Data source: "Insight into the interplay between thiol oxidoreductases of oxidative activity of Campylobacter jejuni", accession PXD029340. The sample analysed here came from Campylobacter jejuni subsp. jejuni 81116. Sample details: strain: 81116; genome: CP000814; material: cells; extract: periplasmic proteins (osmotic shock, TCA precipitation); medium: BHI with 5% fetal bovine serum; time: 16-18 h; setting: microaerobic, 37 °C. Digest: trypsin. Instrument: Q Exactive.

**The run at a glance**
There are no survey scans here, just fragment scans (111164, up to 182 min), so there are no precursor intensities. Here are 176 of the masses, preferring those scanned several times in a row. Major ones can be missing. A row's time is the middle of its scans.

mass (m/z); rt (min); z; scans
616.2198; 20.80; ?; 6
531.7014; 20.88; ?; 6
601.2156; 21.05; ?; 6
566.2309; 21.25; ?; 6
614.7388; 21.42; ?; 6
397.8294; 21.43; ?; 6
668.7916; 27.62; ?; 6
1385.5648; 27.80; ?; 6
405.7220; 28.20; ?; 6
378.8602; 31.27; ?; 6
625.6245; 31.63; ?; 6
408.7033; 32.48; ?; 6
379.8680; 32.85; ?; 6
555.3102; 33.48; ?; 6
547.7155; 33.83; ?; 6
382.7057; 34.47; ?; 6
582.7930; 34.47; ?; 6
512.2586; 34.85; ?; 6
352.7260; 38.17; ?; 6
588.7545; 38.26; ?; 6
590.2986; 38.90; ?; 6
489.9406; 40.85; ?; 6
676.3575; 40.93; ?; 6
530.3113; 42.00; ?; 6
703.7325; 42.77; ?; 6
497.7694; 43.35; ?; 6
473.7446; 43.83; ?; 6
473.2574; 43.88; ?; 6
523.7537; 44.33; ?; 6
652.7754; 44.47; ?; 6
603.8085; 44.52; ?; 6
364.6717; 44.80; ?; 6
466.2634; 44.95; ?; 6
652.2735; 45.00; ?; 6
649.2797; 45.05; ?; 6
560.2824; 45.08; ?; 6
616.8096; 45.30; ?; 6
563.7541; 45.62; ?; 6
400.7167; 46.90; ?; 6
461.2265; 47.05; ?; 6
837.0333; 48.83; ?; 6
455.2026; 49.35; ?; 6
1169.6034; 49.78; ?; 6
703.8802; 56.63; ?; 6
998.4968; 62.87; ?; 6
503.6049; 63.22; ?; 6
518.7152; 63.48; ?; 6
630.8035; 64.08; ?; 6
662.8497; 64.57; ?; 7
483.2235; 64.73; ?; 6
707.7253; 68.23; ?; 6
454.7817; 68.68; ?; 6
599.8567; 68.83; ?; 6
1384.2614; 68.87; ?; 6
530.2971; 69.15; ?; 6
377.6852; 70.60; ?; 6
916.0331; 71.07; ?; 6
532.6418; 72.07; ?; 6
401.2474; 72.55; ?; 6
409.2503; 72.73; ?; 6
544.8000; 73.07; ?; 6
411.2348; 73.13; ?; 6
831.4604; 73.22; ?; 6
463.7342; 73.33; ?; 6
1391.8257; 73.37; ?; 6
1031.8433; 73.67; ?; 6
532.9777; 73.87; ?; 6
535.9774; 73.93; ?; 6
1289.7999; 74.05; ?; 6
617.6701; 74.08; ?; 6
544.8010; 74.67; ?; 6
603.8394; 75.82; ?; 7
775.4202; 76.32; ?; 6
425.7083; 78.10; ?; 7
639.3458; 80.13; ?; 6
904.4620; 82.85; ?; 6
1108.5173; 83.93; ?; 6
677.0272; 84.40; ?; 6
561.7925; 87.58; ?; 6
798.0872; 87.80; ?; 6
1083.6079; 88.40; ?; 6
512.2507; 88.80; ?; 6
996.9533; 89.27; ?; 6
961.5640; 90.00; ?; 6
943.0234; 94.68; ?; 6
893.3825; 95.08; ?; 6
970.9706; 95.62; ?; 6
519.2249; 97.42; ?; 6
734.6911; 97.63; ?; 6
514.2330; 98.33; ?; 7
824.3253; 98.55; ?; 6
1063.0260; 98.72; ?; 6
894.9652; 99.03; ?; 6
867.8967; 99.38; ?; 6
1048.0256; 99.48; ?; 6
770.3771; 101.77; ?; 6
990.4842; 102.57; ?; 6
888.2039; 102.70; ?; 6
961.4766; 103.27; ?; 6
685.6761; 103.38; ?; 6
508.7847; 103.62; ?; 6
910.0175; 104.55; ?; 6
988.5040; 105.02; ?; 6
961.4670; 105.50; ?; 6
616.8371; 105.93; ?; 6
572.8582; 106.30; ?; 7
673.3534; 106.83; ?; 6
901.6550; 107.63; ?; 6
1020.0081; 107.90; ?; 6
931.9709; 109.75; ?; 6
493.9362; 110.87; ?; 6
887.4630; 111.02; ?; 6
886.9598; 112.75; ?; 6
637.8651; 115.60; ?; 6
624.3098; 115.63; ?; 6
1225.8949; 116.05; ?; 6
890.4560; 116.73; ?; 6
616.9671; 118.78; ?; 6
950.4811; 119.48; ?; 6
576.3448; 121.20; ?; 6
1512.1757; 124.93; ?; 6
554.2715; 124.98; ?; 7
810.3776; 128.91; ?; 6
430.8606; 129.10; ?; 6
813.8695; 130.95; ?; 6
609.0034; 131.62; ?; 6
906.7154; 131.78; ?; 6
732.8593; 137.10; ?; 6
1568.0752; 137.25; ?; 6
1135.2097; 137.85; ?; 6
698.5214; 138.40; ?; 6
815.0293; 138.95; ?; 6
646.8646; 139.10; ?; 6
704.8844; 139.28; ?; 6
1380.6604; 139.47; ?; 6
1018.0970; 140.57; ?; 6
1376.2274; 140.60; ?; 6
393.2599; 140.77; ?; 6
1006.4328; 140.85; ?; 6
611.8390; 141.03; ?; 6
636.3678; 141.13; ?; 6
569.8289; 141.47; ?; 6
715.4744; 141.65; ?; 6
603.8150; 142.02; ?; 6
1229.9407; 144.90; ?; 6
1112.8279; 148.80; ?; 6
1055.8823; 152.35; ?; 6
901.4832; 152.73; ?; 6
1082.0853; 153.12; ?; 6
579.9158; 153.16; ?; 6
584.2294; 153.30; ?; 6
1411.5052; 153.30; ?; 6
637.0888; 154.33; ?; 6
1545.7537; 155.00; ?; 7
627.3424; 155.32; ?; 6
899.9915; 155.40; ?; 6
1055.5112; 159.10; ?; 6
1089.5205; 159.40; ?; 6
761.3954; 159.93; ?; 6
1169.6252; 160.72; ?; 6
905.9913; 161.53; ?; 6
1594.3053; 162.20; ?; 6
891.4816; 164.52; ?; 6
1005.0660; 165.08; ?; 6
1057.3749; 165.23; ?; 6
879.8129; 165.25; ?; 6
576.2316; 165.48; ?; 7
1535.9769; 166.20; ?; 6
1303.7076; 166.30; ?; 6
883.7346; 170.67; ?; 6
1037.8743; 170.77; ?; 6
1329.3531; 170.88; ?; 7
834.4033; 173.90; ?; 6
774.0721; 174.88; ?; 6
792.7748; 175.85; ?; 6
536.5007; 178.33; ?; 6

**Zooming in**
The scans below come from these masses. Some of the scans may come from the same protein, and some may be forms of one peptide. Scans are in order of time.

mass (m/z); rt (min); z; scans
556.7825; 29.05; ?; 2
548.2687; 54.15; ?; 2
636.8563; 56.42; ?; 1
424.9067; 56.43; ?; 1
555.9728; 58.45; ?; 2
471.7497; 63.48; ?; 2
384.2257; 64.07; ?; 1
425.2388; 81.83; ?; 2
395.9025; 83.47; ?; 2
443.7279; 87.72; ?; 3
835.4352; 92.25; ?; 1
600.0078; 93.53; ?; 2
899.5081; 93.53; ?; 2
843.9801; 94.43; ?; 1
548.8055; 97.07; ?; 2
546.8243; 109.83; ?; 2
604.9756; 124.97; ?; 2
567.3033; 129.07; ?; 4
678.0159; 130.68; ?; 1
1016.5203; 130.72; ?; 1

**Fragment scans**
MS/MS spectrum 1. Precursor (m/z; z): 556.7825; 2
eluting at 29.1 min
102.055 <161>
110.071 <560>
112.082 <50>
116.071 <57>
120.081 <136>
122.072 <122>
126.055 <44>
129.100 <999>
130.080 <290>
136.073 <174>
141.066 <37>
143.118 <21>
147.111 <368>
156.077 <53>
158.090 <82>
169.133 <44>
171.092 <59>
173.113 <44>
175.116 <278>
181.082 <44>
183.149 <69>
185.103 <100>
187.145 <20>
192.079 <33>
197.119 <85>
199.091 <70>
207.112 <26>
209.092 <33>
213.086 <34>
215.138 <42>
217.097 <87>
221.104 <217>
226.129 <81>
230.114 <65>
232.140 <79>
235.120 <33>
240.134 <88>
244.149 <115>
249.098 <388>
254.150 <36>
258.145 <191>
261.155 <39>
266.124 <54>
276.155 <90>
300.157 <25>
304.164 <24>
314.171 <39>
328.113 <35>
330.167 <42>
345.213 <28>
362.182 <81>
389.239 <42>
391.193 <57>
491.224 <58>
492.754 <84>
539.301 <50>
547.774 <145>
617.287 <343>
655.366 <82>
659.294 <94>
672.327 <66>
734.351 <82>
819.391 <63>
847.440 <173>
Matched peaks: y1+ +K = 147.111 | y2+ +E = 276.155 | y3+ +L = 389.239 | y6+ +ESE = 734.351 | y7+ +L = 847.440 | y8++ +H = 492.754 | b2+ +QH = 266.124 | y2-H2O+ = 258.145 | b2-NH3+ = 249.098 | b3-NH3+ = 362.182 | b4-NH3+ = 491.224 | b7-H2O+ = 819.391 | prec-H2O++ = 547.774 | int LES = 330.167 | imm. E = 102.055 | imm. H = 110.071
Peptide candidates:
* QHLESELEK (99%)
From: S41 family peptidase (FZK63_06595, A0A5Y8W3Z5)

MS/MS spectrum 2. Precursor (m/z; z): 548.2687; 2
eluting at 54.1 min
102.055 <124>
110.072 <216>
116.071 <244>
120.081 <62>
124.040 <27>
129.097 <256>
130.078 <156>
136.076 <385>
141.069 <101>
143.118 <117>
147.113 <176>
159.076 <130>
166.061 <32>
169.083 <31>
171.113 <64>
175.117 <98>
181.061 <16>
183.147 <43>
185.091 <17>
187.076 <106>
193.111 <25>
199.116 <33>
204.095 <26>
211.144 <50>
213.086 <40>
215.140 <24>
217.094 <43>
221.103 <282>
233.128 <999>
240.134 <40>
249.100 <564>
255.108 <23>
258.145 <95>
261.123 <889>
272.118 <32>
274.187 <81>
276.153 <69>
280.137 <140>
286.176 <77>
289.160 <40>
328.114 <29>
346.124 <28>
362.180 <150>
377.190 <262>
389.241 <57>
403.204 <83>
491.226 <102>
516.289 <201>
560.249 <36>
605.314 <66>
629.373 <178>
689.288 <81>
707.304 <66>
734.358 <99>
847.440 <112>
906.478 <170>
Relative to scan 1, the neutral mass is about 17.03 Da lighter. Shared peaks include that scan's y1+, y2+, y3+, y6+ and y7+. Shifted by that mass: that scan's b2+ to 249.100.
Matched peaks: y1+ +K = 147.113 | y2+ +E = 276.153 | y3+ +L = 389.241 | y5+ +SE = 605.314 | y6+ +E = 734.358 | y7+ +L = 847.440 | b2+ +(-17.03)-QH = 249.100 | b3+ +L = 362.180 | b4+ +E = 491.226 | b6+ +SE = 707.304 | y2-H2O+ = 258.145 | b5-H2O+ = 560.249 | b6-H2O+ = 689.288 | a2+ = 221.103 | int ESE-H2O = 328.114 | int ESE = 346.124 | imm. E = 102.055 | imm. H = 110.072
Peptide candidates:
* (-17.03)-QHLESELEK (99%)
From: S41 family peptidase (FZK63_06595, A0A5Y8W3Z5)

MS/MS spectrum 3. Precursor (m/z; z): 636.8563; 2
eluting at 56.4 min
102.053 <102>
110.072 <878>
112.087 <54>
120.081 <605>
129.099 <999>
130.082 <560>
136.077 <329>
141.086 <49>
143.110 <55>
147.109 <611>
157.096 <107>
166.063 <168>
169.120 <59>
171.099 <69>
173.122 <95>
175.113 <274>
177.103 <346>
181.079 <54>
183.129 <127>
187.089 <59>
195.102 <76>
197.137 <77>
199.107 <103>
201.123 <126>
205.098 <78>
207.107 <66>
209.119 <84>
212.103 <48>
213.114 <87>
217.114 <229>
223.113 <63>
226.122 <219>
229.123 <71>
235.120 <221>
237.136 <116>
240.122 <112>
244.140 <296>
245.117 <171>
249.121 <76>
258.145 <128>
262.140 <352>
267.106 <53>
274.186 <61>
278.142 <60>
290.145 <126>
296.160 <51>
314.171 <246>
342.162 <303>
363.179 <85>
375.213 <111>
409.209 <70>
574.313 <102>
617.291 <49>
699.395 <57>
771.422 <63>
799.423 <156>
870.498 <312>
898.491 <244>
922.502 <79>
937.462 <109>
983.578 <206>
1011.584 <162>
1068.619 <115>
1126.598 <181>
Matched peaks: y2+ +DK = 262.140 | y10+ = 1068.619 | b2+ +GF = 205.098 | b6+ = 574.313 | b8+ +PQ = 799.423 | b9+ +V = 898.491 | b10+ +I = 1011.584 | b11+ +D = 1126.598 | y2-NH3+ = 245.117 | b2-H2O+ = 187.089 | a2+ = 177.103 | a8+ = 771.422 | a9+ = 870.498 | a10+ = 983.578 | imm. R-NH3 = 112.087 | imm. F = 120.081
Peptide candidates:
* GFGGVRPQVIDK (99%)
From: Probable malate:quinone oxidoreductase (mqo, P56954)

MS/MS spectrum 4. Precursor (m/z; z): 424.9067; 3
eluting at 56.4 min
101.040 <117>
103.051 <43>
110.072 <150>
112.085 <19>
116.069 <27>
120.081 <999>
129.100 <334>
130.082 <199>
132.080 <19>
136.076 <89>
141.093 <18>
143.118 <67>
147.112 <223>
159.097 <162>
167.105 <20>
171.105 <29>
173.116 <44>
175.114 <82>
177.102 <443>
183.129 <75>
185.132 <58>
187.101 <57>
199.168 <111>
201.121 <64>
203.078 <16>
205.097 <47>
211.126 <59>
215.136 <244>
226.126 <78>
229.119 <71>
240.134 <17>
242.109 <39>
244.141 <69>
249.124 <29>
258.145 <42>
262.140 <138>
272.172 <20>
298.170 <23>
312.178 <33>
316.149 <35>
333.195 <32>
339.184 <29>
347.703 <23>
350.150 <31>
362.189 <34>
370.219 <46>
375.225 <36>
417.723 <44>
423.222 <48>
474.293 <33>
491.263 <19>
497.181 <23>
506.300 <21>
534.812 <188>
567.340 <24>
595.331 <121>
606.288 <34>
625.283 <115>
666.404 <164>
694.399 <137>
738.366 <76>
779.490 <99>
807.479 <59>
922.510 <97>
Matched peaks: y1+ +K = 147.112 | y2+ +D = 262.140 | y3+ +I = 375.225 | y4+ +V = 474.293 | y10++ = 534.812 | b2+ +GF = 205.097 | a2+ = 177.102 | int GGVR = 370.219 | imm. F = 120.081
Peptide candidates:
* GFGGVRPQVIDK (90%)
From: Probable malate:quinone oxidoreductase (mqo, P56954)

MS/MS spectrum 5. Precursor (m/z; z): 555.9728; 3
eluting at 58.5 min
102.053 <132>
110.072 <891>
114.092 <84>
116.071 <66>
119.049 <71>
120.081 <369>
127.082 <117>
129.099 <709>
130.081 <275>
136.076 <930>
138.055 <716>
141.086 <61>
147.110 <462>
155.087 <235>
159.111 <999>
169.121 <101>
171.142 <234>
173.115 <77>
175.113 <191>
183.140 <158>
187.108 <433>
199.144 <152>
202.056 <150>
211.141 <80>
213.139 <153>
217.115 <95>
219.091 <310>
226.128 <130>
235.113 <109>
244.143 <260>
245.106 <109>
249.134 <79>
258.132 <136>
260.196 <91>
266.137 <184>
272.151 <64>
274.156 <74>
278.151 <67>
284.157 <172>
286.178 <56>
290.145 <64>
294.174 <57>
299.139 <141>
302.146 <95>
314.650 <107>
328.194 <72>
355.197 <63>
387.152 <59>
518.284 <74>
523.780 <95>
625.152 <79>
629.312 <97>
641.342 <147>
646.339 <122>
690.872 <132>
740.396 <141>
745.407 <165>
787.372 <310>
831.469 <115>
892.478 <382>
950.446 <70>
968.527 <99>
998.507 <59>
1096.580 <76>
Matched peaks: y1+ +K = 147.110 | y7+ = 831.469 | y8+ +H = 968.527 | y10+ +GA = 1096.580 | y12++ +NA = 641.342 | y13++ +V = 690.872 | y14++ +V = 740.396 | b2+ +SV = 187.108 | b3+ +V = 286.178 | b11++ = 518.284 | a2+ = 159.111 | imm. H = 110.072 | imm. Y = 136.076
Peptide candidates:
* SVVVNAGAHSLYLAHK (99%)
From: Probable malate:quinone oxidoreductase (mqo, P56954)

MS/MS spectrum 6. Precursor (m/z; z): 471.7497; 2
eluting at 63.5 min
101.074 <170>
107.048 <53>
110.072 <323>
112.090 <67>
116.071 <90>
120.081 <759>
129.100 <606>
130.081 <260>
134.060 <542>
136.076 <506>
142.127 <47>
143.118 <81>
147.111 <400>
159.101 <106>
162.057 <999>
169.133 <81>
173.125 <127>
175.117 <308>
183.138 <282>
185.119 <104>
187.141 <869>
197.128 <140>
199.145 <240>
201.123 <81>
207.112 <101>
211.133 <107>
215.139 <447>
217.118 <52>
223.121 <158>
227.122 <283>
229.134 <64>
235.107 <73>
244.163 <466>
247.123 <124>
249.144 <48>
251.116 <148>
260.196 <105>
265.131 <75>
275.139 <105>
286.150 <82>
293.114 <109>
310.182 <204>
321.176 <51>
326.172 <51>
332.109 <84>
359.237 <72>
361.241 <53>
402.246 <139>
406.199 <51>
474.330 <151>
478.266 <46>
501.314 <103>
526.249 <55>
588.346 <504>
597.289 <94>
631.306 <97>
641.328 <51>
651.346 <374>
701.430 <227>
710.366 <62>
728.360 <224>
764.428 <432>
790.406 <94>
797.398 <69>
Matched peaks: y1+ +K = 147.111 | y2+ +P = 244.163 | y4+ +FS = 478.266 | y5+ +Y = 641.328 | y6+ +S = 728.360 | b2+ +TL = 215.139 | b2-H2O+ = 197.128 | a2+ = 187.141 | imm. F = 120.081 | imm. Y = 136.076
Peptide candidates:
* TLSYFSPK (75%)
From: Periplasmic protein (E7M96_03930, A0A5T1DVU3), if the peptide is right

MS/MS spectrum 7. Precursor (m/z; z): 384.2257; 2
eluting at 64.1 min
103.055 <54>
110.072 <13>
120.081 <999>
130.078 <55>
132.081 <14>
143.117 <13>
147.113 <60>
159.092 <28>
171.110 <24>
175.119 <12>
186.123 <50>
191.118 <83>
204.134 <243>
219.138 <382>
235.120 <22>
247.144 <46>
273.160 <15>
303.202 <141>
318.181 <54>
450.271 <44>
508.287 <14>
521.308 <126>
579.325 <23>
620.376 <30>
Matched peaks: y1+ +K = 147.113 | y3+ +GV = 303.202 | y4+ +F = 450.271 | y5+ +A = 521.308 | y6+ +V = 620.376 | b2+ +FV = 247.144 | b3+ +A = 318.181 | imm. F = 120.081
Peptide candidates:
* FVAFGVK (90%)
* FVAFVGK (10%)
Two adjacent residues could be the other way round.
From: Replication initiation protein (repC, Q19N19)

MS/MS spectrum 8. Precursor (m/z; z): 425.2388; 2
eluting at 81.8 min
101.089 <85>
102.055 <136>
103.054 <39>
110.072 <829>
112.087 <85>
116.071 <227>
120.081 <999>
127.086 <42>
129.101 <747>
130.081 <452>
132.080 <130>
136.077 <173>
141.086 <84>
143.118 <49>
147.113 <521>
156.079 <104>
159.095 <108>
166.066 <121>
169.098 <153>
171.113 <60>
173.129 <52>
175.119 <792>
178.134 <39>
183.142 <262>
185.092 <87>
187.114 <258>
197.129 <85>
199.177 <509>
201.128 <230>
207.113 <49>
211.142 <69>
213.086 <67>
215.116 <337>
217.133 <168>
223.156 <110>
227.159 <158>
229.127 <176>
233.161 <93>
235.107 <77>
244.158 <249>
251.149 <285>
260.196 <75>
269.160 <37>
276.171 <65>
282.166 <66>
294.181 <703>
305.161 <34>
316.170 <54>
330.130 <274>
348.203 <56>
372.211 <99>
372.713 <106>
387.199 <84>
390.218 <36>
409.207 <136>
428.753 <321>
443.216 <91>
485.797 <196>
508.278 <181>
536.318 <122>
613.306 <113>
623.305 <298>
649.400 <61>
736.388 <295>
Matched peaks: y1+ +K = 147.113 | y2+ +F = 294.181 | y3+ +D = 409.207 | y4+ +V = 508.278 | y5+ +D = 623.305 | y6+ +L = 736.388 | y1-H2O+ = 129.101 | y2-H2O+ = 276.171 | int DVD = 330.130 | int LDVD = 443.216 | imm. F = 120.081
Peptide candidates:
* ILDVDFK (95%)
From: Probable ATP-binding protein YbiT (CHQ01_05535, A0A5T2BUF4)

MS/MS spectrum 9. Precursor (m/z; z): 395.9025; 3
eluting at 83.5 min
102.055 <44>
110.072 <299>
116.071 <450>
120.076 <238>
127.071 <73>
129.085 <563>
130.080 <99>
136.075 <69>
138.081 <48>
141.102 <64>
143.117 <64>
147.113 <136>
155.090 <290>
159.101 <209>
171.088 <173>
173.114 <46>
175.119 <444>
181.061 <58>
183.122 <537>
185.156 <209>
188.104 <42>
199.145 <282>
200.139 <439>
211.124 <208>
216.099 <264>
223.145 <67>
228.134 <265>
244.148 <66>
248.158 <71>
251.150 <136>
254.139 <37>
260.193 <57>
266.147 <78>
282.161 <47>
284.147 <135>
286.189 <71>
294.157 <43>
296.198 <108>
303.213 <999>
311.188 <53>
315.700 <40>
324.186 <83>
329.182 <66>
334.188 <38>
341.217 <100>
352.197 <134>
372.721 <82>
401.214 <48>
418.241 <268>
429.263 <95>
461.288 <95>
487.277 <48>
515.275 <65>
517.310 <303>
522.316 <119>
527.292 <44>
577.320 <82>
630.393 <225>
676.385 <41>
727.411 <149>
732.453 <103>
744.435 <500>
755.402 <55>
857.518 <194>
Matched peaks: y1+ +R = 175.119 | y2+ +K = 303.213 | y3+ +D = 418.241 | y4+ +V = 517.310 | y5+ +L = 630.393 | y5++ = 315.700 | y6+ +N = 744.435 | y6++ = 372.721 | y7+ +L = 857.518 | y7++ = 429.263 | b2+ +TN = 216.099 | b3+ +L = 329.182 | y2-NH3+ = 286.189 | y3-NH3+ = 401.214 | y6-NH3+ = 727.411 | a2+ = 188.104 | int NLL = 341.217
Peptide candidates:
* TNLLNLVDKR (99%)
From: Nitronate monooxygenase (A9333_02405, A0A5T0NA45)

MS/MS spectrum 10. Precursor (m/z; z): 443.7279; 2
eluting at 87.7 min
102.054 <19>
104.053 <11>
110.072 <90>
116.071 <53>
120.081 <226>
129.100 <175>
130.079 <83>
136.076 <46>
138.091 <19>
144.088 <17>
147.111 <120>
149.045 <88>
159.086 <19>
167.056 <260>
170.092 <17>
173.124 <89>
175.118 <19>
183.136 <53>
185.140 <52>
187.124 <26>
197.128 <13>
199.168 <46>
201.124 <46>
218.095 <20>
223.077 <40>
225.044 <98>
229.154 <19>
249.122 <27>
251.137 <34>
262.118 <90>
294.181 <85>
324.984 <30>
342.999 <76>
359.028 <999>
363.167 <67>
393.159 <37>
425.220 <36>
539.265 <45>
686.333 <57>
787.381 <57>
Matched peaks: y1+ +K = 147.111 | y2+ +F = 294.181 | y3+ +M = 425.220 | y4+ +N = 539.265 | y5+ +F = 686.333 | y6+ +T = 787.381 | b2+ +VT = 201.124 | int TFN = 363.167 | int FNM = 393.159 | imm. M = 104.053 | imm. F = 120.081
Peptide candidates:
* VTFNMFK (99%)
From: Probable malate:quinone oxidoreductase (mqo, P56954)

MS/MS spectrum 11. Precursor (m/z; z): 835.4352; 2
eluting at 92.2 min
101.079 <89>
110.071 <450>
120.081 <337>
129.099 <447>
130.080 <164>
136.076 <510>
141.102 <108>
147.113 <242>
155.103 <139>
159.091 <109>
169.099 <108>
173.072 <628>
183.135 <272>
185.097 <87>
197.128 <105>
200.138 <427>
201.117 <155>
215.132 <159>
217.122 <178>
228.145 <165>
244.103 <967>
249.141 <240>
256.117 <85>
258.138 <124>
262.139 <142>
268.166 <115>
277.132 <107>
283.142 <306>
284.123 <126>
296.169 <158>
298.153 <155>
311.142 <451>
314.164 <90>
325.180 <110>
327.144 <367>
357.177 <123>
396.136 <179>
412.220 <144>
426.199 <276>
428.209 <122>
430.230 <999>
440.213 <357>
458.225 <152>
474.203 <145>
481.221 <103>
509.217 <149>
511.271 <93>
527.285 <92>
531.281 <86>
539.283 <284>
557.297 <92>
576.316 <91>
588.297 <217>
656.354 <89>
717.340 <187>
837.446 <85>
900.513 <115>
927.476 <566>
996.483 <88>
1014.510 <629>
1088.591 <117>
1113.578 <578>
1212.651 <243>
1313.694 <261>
Matched peaks: y1+ +K = 147.113 | y2+ +D = 262.139 | y4+ +PA = 430.230 | y5+ +T = 531.281 | y6+ +G = 588.297 | y7+ +E = 717.340 | y9+ +PI = 927.476 | y10+ +S = 1014.510 | y11+ +V = 1113.578 | y12+ +V = 1212.651 | y13+ +T = 1313.694 | b4+ = 357.177 | b5+ +T = 458.225 | b6+ +V = 557.297 | b7+ +V = 656.354 | y4-H2O+ = 412.220 | b5-H2O+ = 440.213 | b6-H2O+ = 539.283 | int PAD = 284.123
Peptide candidates:
* DGALTVVSPIEGTPADK (99%)
From: S41 family peptidase (FZK63_06595, A0A5Y8W3Z5)

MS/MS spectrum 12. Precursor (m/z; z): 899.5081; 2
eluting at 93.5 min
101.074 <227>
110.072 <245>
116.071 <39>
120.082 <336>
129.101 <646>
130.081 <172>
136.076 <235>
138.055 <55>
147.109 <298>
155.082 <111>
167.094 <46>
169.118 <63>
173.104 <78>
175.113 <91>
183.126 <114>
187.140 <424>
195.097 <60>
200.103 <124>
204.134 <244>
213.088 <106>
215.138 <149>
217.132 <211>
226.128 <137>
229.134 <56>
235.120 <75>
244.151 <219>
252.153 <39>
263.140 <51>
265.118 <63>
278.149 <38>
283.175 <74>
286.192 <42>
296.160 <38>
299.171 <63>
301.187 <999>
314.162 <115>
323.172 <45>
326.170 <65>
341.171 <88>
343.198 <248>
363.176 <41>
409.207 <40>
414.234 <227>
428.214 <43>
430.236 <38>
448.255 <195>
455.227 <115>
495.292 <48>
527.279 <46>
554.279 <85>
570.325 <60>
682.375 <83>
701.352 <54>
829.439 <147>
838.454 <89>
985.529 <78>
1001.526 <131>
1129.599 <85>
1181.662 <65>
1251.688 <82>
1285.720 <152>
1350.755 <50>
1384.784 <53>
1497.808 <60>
Matched peaks: y2+ +GK = 204.134 | y3+ +P = 301.187 | y4+ +F = 448.255 | y9+ = 1001.526 | y12+ +GVK = 1285.720 | y13+ +V = 1384.784 | b2+ +TI = 215.138 | b3+ +Q = 343.198 | b4+ +A = 414.234 | b6+ +VG = 570.325 | b12+ = 1251.688 | b13+ +V = 1350.755 | b14+ +F = 1497.808 | y1-H2O+ = 129.101 | y3-H2O+ = 283.175 | b3-NH3+ = 326.170 | b5-H2O+ = 495.292 | int QAV = 299.171 | int PDIEV = 554.279 | int PDIEVF = 701.352 | imm. F = 120.082
Peptide candidates:
* TIQAVGVKPDIEVFPGK (99%)
From: S41 family peptidase (FZK63_06595, A0A5Y8W3Z5)

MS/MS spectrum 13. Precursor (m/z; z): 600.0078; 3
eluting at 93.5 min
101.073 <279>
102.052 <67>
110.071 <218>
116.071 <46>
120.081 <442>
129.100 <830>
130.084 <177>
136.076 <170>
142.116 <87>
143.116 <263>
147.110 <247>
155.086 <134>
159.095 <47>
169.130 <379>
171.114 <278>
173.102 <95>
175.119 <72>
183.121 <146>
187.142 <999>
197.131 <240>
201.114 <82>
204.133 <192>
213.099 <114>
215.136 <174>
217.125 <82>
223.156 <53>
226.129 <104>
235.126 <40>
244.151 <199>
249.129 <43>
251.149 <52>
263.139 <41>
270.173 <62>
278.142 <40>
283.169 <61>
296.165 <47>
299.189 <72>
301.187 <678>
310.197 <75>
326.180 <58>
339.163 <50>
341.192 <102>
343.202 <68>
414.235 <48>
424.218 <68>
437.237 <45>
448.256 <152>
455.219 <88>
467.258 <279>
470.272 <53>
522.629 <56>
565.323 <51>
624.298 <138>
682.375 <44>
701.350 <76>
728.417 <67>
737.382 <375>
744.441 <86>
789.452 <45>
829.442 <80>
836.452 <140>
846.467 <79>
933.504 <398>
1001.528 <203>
The same neutral mass as scan 12, in a different charge state and at about the same time. The peaks in common include that scan's b2+, b3+, b4+, y2+, y3+, y4+ and y9+.
Matched peaks: y1+ +K = 147.110 | y2+ +G = 204.133 | y3+ +P = 301.187 | y4+ +F = 448.256 | y7+ +IEV = 789.452 | y9+ +PD = 1001.528 | y10++ +K = 565.323 | y14++ = 728.417 | b2+ +TI = 215.136 | b3+ +Q = 343.202 | b4+ +A = 414.235 | y1-NH3+ = 130.084 | b2-H2O+ = 197.131 | a2+ = 187.142 | int PDIEVF = 701.350 | imm. F = 120.081
Peptide candidates:
* TIQAVGVKPDIEVFPGK (99%)
From: S41 family peptidase (FZK63_06595, A0A5Y8W3Z5)

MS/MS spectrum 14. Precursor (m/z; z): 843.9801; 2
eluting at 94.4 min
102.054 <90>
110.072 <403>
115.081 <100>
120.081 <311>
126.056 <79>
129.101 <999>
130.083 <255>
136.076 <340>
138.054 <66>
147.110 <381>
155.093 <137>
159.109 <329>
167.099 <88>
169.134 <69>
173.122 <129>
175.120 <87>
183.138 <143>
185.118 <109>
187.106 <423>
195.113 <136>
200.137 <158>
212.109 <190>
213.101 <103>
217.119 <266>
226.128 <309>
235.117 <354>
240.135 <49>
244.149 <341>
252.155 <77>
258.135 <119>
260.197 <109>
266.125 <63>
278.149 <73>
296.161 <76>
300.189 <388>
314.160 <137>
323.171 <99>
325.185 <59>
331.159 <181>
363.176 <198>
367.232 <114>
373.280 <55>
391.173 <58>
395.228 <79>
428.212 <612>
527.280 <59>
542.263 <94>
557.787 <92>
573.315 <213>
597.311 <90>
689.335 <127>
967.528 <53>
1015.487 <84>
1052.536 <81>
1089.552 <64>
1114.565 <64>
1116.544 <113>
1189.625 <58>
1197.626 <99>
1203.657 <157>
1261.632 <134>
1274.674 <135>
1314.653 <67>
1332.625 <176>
Matched peaks: y1+ +K = 147.110 | y2+ +I = 260.197 | y3+ +L = 373.280 | y10+ = 1203.657 | y11+ +A = 1274.674 | b2+ +SV = 187.106 | b3+ +L = 300.189 | b12+ = 1314.653 | y1-H2O+ = 129.101 | y1-NH3+ = 130.083 | a2+ = 159.109 | imm. E = 102.054
Peptide candidates:
* SVLLASKEEDIELIK (90%)
From: Nitronate monooxygenase (A9333_02405, A0A5T0NA45)

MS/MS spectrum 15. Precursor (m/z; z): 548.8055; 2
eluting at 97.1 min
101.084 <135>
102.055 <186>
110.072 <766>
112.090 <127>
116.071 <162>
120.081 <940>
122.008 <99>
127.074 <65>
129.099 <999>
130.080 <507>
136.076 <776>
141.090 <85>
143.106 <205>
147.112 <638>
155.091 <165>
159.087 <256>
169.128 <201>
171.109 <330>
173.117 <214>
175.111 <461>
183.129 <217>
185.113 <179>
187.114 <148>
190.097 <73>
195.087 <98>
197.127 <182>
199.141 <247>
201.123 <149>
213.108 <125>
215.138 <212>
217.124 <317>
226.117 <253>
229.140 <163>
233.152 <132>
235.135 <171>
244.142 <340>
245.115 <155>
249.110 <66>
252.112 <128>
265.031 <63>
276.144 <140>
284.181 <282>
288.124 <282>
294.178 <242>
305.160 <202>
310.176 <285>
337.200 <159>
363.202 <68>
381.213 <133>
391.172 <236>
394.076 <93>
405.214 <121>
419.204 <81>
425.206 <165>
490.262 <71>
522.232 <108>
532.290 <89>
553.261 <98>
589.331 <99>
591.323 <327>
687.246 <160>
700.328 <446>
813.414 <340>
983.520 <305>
Matched peaks: y1+ +K = 147.112 | y2+ +Y = 310.176 | y3+ +D = 425.206 | y4+ +Q = 553.261 | y5+ +F = 700.328 | y6+ +I = 813.414 | y8+ +GI = 983.520 | b2+ +IG = 171.109 | imm. F = 120.081 | imm. Y = 136.076
Peptide candidates:
* IGIIFQDYK (99%)
From: ABC transporter ATP-binding protein (FZK63_03950, A0A5Y8VWS7)

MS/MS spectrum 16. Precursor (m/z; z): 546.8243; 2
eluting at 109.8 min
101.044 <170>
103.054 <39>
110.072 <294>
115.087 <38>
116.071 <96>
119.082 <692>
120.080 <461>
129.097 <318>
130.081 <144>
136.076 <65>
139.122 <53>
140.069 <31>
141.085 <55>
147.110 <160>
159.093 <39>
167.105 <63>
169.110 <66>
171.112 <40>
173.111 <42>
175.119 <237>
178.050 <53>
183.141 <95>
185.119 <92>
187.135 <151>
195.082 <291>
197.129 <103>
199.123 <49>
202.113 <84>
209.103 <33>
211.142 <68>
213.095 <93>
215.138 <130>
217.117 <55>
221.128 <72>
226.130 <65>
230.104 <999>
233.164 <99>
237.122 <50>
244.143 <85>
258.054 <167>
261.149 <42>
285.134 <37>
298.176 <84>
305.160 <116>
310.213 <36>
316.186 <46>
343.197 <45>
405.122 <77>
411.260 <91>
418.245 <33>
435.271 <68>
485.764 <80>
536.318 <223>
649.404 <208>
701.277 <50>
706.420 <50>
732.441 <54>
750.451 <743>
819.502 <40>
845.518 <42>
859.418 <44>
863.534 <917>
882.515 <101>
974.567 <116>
Matched peaks: y1+ +R = 175.119 | y3+ +IF = 435.271 | y4+ +T = 536.318 | y5+ +L = 649.404 | y6+ +T = 750.451 | y7+ +I = 863.534 | b3+ +TQI = 343.197 | y2-NH3+ = 305.160 | y3-NH3+ = 418.245 | y6-H2O+ = 732.441 | y7-H2O+ = 845.518 | y8-NH3+ = 974.567 | int TLT-H2O = 298.176 | int TLT = 316.186 | imm. F = 120.080
Peptide candidates:
* TQITLTIFR (99%)
From: S41 family peptidase (FZK63_06595, A0A5Y8W3Z5)

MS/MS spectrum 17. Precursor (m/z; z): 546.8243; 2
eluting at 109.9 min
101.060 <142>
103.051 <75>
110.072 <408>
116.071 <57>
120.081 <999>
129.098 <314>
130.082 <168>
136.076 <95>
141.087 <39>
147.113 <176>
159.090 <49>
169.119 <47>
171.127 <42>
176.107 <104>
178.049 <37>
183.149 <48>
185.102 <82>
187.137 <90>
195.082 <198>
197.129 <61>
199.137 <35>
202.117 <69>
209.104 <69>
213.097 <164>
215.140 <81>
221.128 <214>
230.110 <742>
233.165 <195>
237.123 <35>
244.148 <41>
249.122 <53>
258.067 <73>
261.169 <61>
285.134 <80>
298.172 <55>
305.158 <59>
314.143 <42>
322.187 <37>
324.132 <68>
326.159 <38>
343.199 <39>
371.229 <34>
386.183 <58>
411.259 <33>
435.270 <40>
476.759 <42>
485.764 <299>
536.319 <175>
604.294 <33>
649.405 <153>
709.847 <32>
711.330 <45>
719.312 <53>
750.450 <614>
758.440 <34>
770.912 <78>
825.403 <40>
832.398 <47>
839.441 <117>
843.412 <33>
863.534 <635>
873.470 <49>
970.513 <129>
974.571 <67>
The same precursor as scan 16 and at about the same time. Recurring here: scan 16's b3+, y3+, y4+, y5+, y6+ and y7+.
Matched peaks: y2+ +FR = 322.187 | y3+ +I = 435.270 | y4+ +T = 536.319 | y5+ +L = 649.405 | y6+ +T = 750.450 | y7+ +I = 863.534 | b2+ +TQ = 230.110 | b3+ +I = 343.199 | y2-NH3+ = 305.158 | y8-NH3+ = 974.571 | a2+ = 202.117 | int IT-H2O = 197.129 | int IT = 215.140 | imm. F = 120.081
Peptide candidates:
* TQITLTIFR (99%)
From: S41 family peptidase (FZK63_06595, A0A5Y8W3Z5)

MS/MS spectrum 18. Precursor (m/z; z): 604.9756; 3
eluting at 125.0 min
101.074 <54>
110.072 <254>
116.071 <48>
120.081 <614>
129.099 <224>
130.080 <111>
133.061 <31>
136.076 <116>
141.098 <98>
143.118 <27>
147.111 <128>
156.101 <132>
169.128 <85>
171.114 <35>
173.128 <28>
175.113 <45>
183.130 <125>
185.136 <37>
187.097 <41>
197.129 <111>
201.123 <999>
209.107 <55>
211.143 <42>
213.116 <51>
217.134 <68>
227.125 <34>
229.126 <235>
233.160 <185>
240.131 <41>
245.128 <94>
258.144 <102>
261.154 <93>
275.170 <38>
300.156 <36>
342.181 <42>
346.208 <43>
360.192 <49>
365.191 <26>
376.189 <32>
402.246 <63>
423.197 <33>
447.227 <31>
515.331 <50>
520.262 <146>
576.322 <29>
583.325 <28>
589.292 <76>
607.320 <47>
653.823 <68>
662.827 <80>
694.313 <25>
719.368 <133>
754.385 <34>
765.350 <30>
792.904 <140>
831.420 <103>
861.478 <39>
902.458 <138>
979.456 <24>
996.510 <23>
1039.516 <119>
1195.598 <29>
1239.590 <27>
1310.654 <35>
Matched peaks: y1+ +K = 147.111 | y2+ +Q = 275.170 | y3+ +A = 346.208 | y5+ +EN = 589.292 | y7+ +LE = 831.420 | y8+ +A = 902.458 | y9+ +H = 1039.516 | y9++ = 520.262 | y11+ +GV = 1195.598 | y12++ +E = 662.827 | y13++ +L = 719.368 | y14++ +F = 792.904 | b3+ +DIF = 376.189 | y2-NH3+ = 258.144 | y12-H2O++ = 653.823 | b8-H2O++ = 447.227 | a2+ = 201.123 | int LEG = 300.156 | int GVHA = 365.191 | int EGVH = 423.197 | imm. H = 110.072 | imm. F = 120.081
Peptide candidates:
* DIFLEGVHALEENAQK (99%)
From: Gluconate 2-dehydrogenase subunit 3 family protein (APU83_06290, A0A5T0Z6Z1)

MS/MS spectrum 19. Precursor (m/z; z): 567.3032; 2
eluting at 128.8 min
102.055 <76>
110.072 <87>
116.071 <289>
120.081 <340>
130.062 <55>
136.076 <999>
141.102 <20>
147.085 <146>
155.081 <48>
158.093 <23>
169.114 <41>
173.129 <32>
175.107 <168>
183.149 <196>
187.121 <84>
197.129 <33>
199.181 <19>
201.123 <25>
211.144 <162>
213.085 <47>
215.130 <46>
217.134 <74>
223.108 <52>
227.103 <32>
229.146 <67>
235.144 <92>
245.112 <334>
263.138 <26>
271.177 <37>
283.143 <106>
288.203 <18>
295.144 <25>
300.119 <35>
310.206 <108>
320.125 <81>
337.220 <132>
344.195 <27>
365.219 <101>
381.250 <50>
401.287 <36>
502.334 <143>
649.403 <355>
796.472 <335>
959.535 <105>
Matched peaks: y2+ +LR = 288.203 | y3+ +L = 401.287 | y4+ +T = 502.334 | y5+ +F = 649.403 | y6+ +F = 796.472 | y7+ +Y = 959.535 | y1-NH3+ = 158.093 | y2-NH3+ = 271.177 | b3-H2O+ = 320.125 | int FF = 295.144 | imm. F = 120.081 | imm. Y = 136.076
Peptide candidates:
* SSYFFTLLR (99%)
From: Gluconate 2-dehydrogenase subunit 3 family protein (APU83_06290, A0A5T0Z6Z1)

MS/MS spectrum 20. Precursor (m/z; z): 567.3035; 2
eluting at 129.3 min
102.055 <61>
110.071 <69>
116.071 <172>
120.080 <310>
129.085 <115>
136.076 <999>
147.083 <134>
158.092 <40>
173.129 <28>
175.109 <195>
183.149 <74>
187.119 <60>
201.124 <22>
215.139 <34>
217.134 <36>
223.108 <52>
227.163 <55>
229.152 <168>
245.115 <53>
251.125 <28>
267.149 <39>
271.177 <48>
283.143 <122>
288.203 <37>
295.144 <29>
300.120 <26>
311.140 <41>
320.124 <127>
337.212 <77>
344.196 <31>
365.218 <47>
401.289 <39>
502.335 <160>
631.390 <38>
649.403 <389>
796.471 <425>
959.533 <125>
Same precursor as scan 19. The peaks in common include scan 19's y2+, y3+, y4+, y5+, y6+ and y7+.
Matched peaks: y2+ +LR = 288.203 | y3+ +L = 401.289 | y4+ +T = 502.335 | y5+ +F = 649.403 | y6+ +F = 796.471 | y7+ +Y = 959.533 | y1-NH3+ = 158.092 | y2-NH3+ = 271.177 | y5-H2O+ = 631.390 | b3-H2O+ = 320.124 | int TL = 215.139 | int FF-CO = 267.149 | int YF-CO = 283.143 | int FF = 295.144 | int YF = 311.140 | imm. F = 120.080 | imm. Y = 136.076
Peptide candidates:
* SSYFFTLLR (99%)
From: Gluconate 2-dehydrogenase subunit 3 family protein (APU83_06290, A0A5T0Z6Z1)

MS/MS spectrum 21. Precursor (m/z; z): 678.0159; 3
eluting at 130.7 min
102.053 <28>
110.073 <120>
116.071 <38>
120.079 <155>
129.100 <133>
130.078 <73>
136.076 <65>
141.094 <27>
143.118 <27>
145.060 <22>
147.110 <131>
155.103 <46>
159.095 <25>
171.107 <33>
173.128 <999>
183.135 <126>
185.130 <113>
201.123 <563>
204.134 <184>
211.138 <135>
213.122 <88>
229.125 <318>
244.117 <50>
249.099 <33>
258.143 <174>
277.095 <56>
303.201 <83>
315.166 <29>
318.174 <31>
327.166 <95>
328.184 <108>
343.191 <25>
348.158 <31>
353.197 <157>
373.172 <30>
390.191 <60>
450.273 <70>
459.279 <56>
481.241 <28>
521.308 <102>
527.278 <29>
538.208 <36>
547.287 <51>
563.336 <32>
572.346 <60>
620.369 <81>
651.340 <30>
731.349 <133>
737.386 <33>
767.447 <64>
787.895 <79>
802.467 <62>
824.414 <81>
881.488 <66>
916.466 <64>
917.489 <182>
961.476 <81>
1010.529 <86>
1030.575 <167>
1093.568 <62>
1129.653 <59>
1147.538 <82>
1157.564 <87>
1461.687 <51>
Matched peaks: y1+ +K = 147.110 | y3+ +NE = 390.191 | y6+ +SFL = 737.386 | y7+ +S = 824.414 | y8+ +H = 961.476 | y8++ = 481.241 | y10+ +DA = 1147.538 | y13+ +SNL = 1461.687 | y13++ = 731.349 | y14++ +L = 787.895 | y17++ +SGL = 916.466 | b2+ +SL = 201.123 | y2-H2O+ = 258.143 | y3-NH3+ = 373.172 | b4-H2O+ = 327.166 | a2+ = 173.128 | int SG = 145.060 | int LSN = 315.166 | imm. H = 110.073 | imm. F = 120.079
Peptide candidates:
* SLSGLLSNLDAHSSFLNEK (99%)
From: S41 family peptidase (FZK63_06595, A0A5Y8W3Z5)

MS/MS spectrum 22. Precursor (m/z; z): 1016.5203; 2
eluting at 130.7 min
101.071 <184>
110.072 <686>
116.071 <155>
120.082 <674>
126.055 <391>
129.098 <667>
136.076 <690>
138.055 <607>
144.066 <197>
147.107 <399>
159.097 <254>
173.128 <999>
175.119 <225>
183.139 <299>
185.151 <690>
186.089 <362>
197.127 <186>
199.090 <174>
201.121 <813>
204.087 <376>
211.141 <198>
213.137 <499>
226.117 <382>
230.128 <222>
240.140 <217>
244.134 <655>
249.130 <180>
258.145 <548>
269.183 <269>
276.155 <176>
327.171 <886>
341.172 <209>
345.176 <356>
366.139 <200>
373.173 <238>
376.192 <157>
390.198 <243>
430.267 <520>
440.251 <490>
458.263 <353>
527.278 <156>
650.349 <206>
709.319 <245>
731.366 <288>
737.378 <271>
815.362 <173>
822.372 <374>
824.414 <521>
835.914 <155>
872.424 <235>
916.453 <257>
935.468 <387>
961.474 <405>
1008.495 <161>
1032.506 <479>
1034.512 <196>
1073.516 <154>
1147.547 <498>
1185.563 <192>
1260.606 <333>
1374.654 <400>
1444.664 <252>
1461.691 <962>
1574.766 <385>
Same neutral mass as scan 21, in a different charge state and at about the same time. Recurring here: scan 21's y3+, y6+, y7+, y8+, y10+, y13+, y13++ and y17++.
Matched peaks: y2+ +EK = 276.155 | y3+ +N = 390.198 | y5+ +FL = 650.349 | y6+ +S = 737.378 | y7+ +S = 824.414 | y8+ +H = 961.474 | y9+ +A = 1032.506 | y10+ +D = 1147.547 | y11+ +L = 1260.606 | y12+ +N = 1374.654 | y13+ +S = 1461.691 | y13++ = 731.366 | y14+ +L = 1574.766 | y17++ +SGL = 916.453 | b2+ +SL = 201.121 | b4+ +SG = 345.176 | b5+ +L = 458.263 | y2-H2O+ = 258.145 | y3-NH3+ = 373.173 | y13-NH3+ = 1444.664 | y15-NH3++ = 835.914 | b4-H2O+ = 327.171 | b5-H2O+ = 440.251 | a2+ = 173.128 | a5+ = 430.267 | imm. H = 110.072 | imm. F = 120.082
Peptide candidates:
* SLSGLLSNLDAHSSFLNEK (99%)
From: S41 family peptidase (FZK63_06595, A0A5Y8W3Z5)

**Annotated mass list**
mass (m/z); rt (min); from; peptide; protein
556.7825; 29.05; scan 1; QHLESELEK; S41 family peptidase (A0A5Y8W3Z5)
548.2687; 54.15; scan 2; (-17.03)-QHLESELEK; S41 family peptidase (A0A5Y8W3Z5)
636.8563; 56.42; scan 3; GFGGVRPQVIDK; mqo
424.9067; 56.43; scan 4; GFGGVRPQVIDK; mqo
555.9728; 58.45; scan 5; SVVVNAGAHSLYLAHK; mqo
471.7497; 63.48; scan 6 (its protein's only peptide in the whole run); TLSYFSPK (uncertain); Periplasmic protein (A0A5T1DVU3), if the peptide is right (rests on one peptide)
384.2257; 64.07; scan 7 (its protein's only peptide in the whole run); FVAFGVK; repC (rests on one peptide)
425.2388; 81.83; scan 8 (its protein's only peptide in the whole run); ILDVDFK; Probable ATP-binding protein YbiT (A0A5T2BUF4) (rests on one peptide)
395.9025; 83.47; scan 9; TNLLNLVDKR; Nitronate monooxygenase (A0A5T0NA45)
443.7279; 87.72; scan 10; VTFNMFK; mqo
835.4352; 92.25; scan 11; DGALTVVSPIEGTPADK; S41 family peptidase (A0A5Y8W3Z5)
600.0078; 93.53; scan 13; TIQAVGVKPDIEVFPGK; S41 family peptidase (A0A5Y8W3Z5)
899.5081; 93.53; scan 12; TIQAVGVKPDIEVFPGK; S41 family peptidase (A0A5Y8W3Z5)
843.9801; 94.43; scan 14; SVLLASKEEDIELIK; Nitronate monooxygenase (A0A5T0NA45)
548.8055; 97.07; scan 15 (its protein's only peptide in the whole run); IGIIFQDYK; ABC transporter ATP-binding protein (A0A5Y8VWS7) (rests on one peptide)
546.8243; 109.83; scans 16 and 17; TQITLTIFR; S41 family peptidase (A0A5Y8W3Z5)
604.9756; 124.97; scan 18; DIFLEGVHALEENAQK; Gluconate 2-dehydrogenase subunit 3 family protein (A0A5T0Z6Z1)
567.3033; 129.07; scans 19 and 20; SSYFFTLLR; Gluconate 2-dehydrogenase subunit 3 family protein (A0A5T0Z6Z1)
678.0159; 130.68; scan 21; SLSGLLSNLDAHSSFLNEK; S41 family peptidase (A0A5Y8W3Z5)
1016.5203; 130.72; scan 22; SLSGLLSNLDAHSSFLNEK; S41 family peptidase (A0A5Y8W3Z5)

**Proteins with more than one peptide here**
- Scans 1, 2, 11, 12, 13, 16, 17, 21 and 22: 5 peptides of S41 family peptidase (FZK63_06595, A0A5Y8W3Z5). These scans cover residues 77-95, 119-135, 170-178, 357-373 and 390-398 of its 444 residues.
- Scans 3, 4, 5 and 10: 3 peptides of Probable malate:quinone oxidoreductase (mqo, P56954). These scans cover residues 221-236, 326-332 and 377-388 of its 448 residues.
- Scans 9 and 14: 2 peptides of Nitronate monooxygenase (A9333_02405, A0A5T0NA45). These scans cover residues 257-271 and 283-292 of its 363 residues.
- Scans 18, 19 and 20: 2 peptides of Gluconate 2-dehydrogenase subunit 3 family protein (APU83_06290, A0A5T0Z6Z1). These scans cover residues 130-145 and 178-186 of its 242 residues.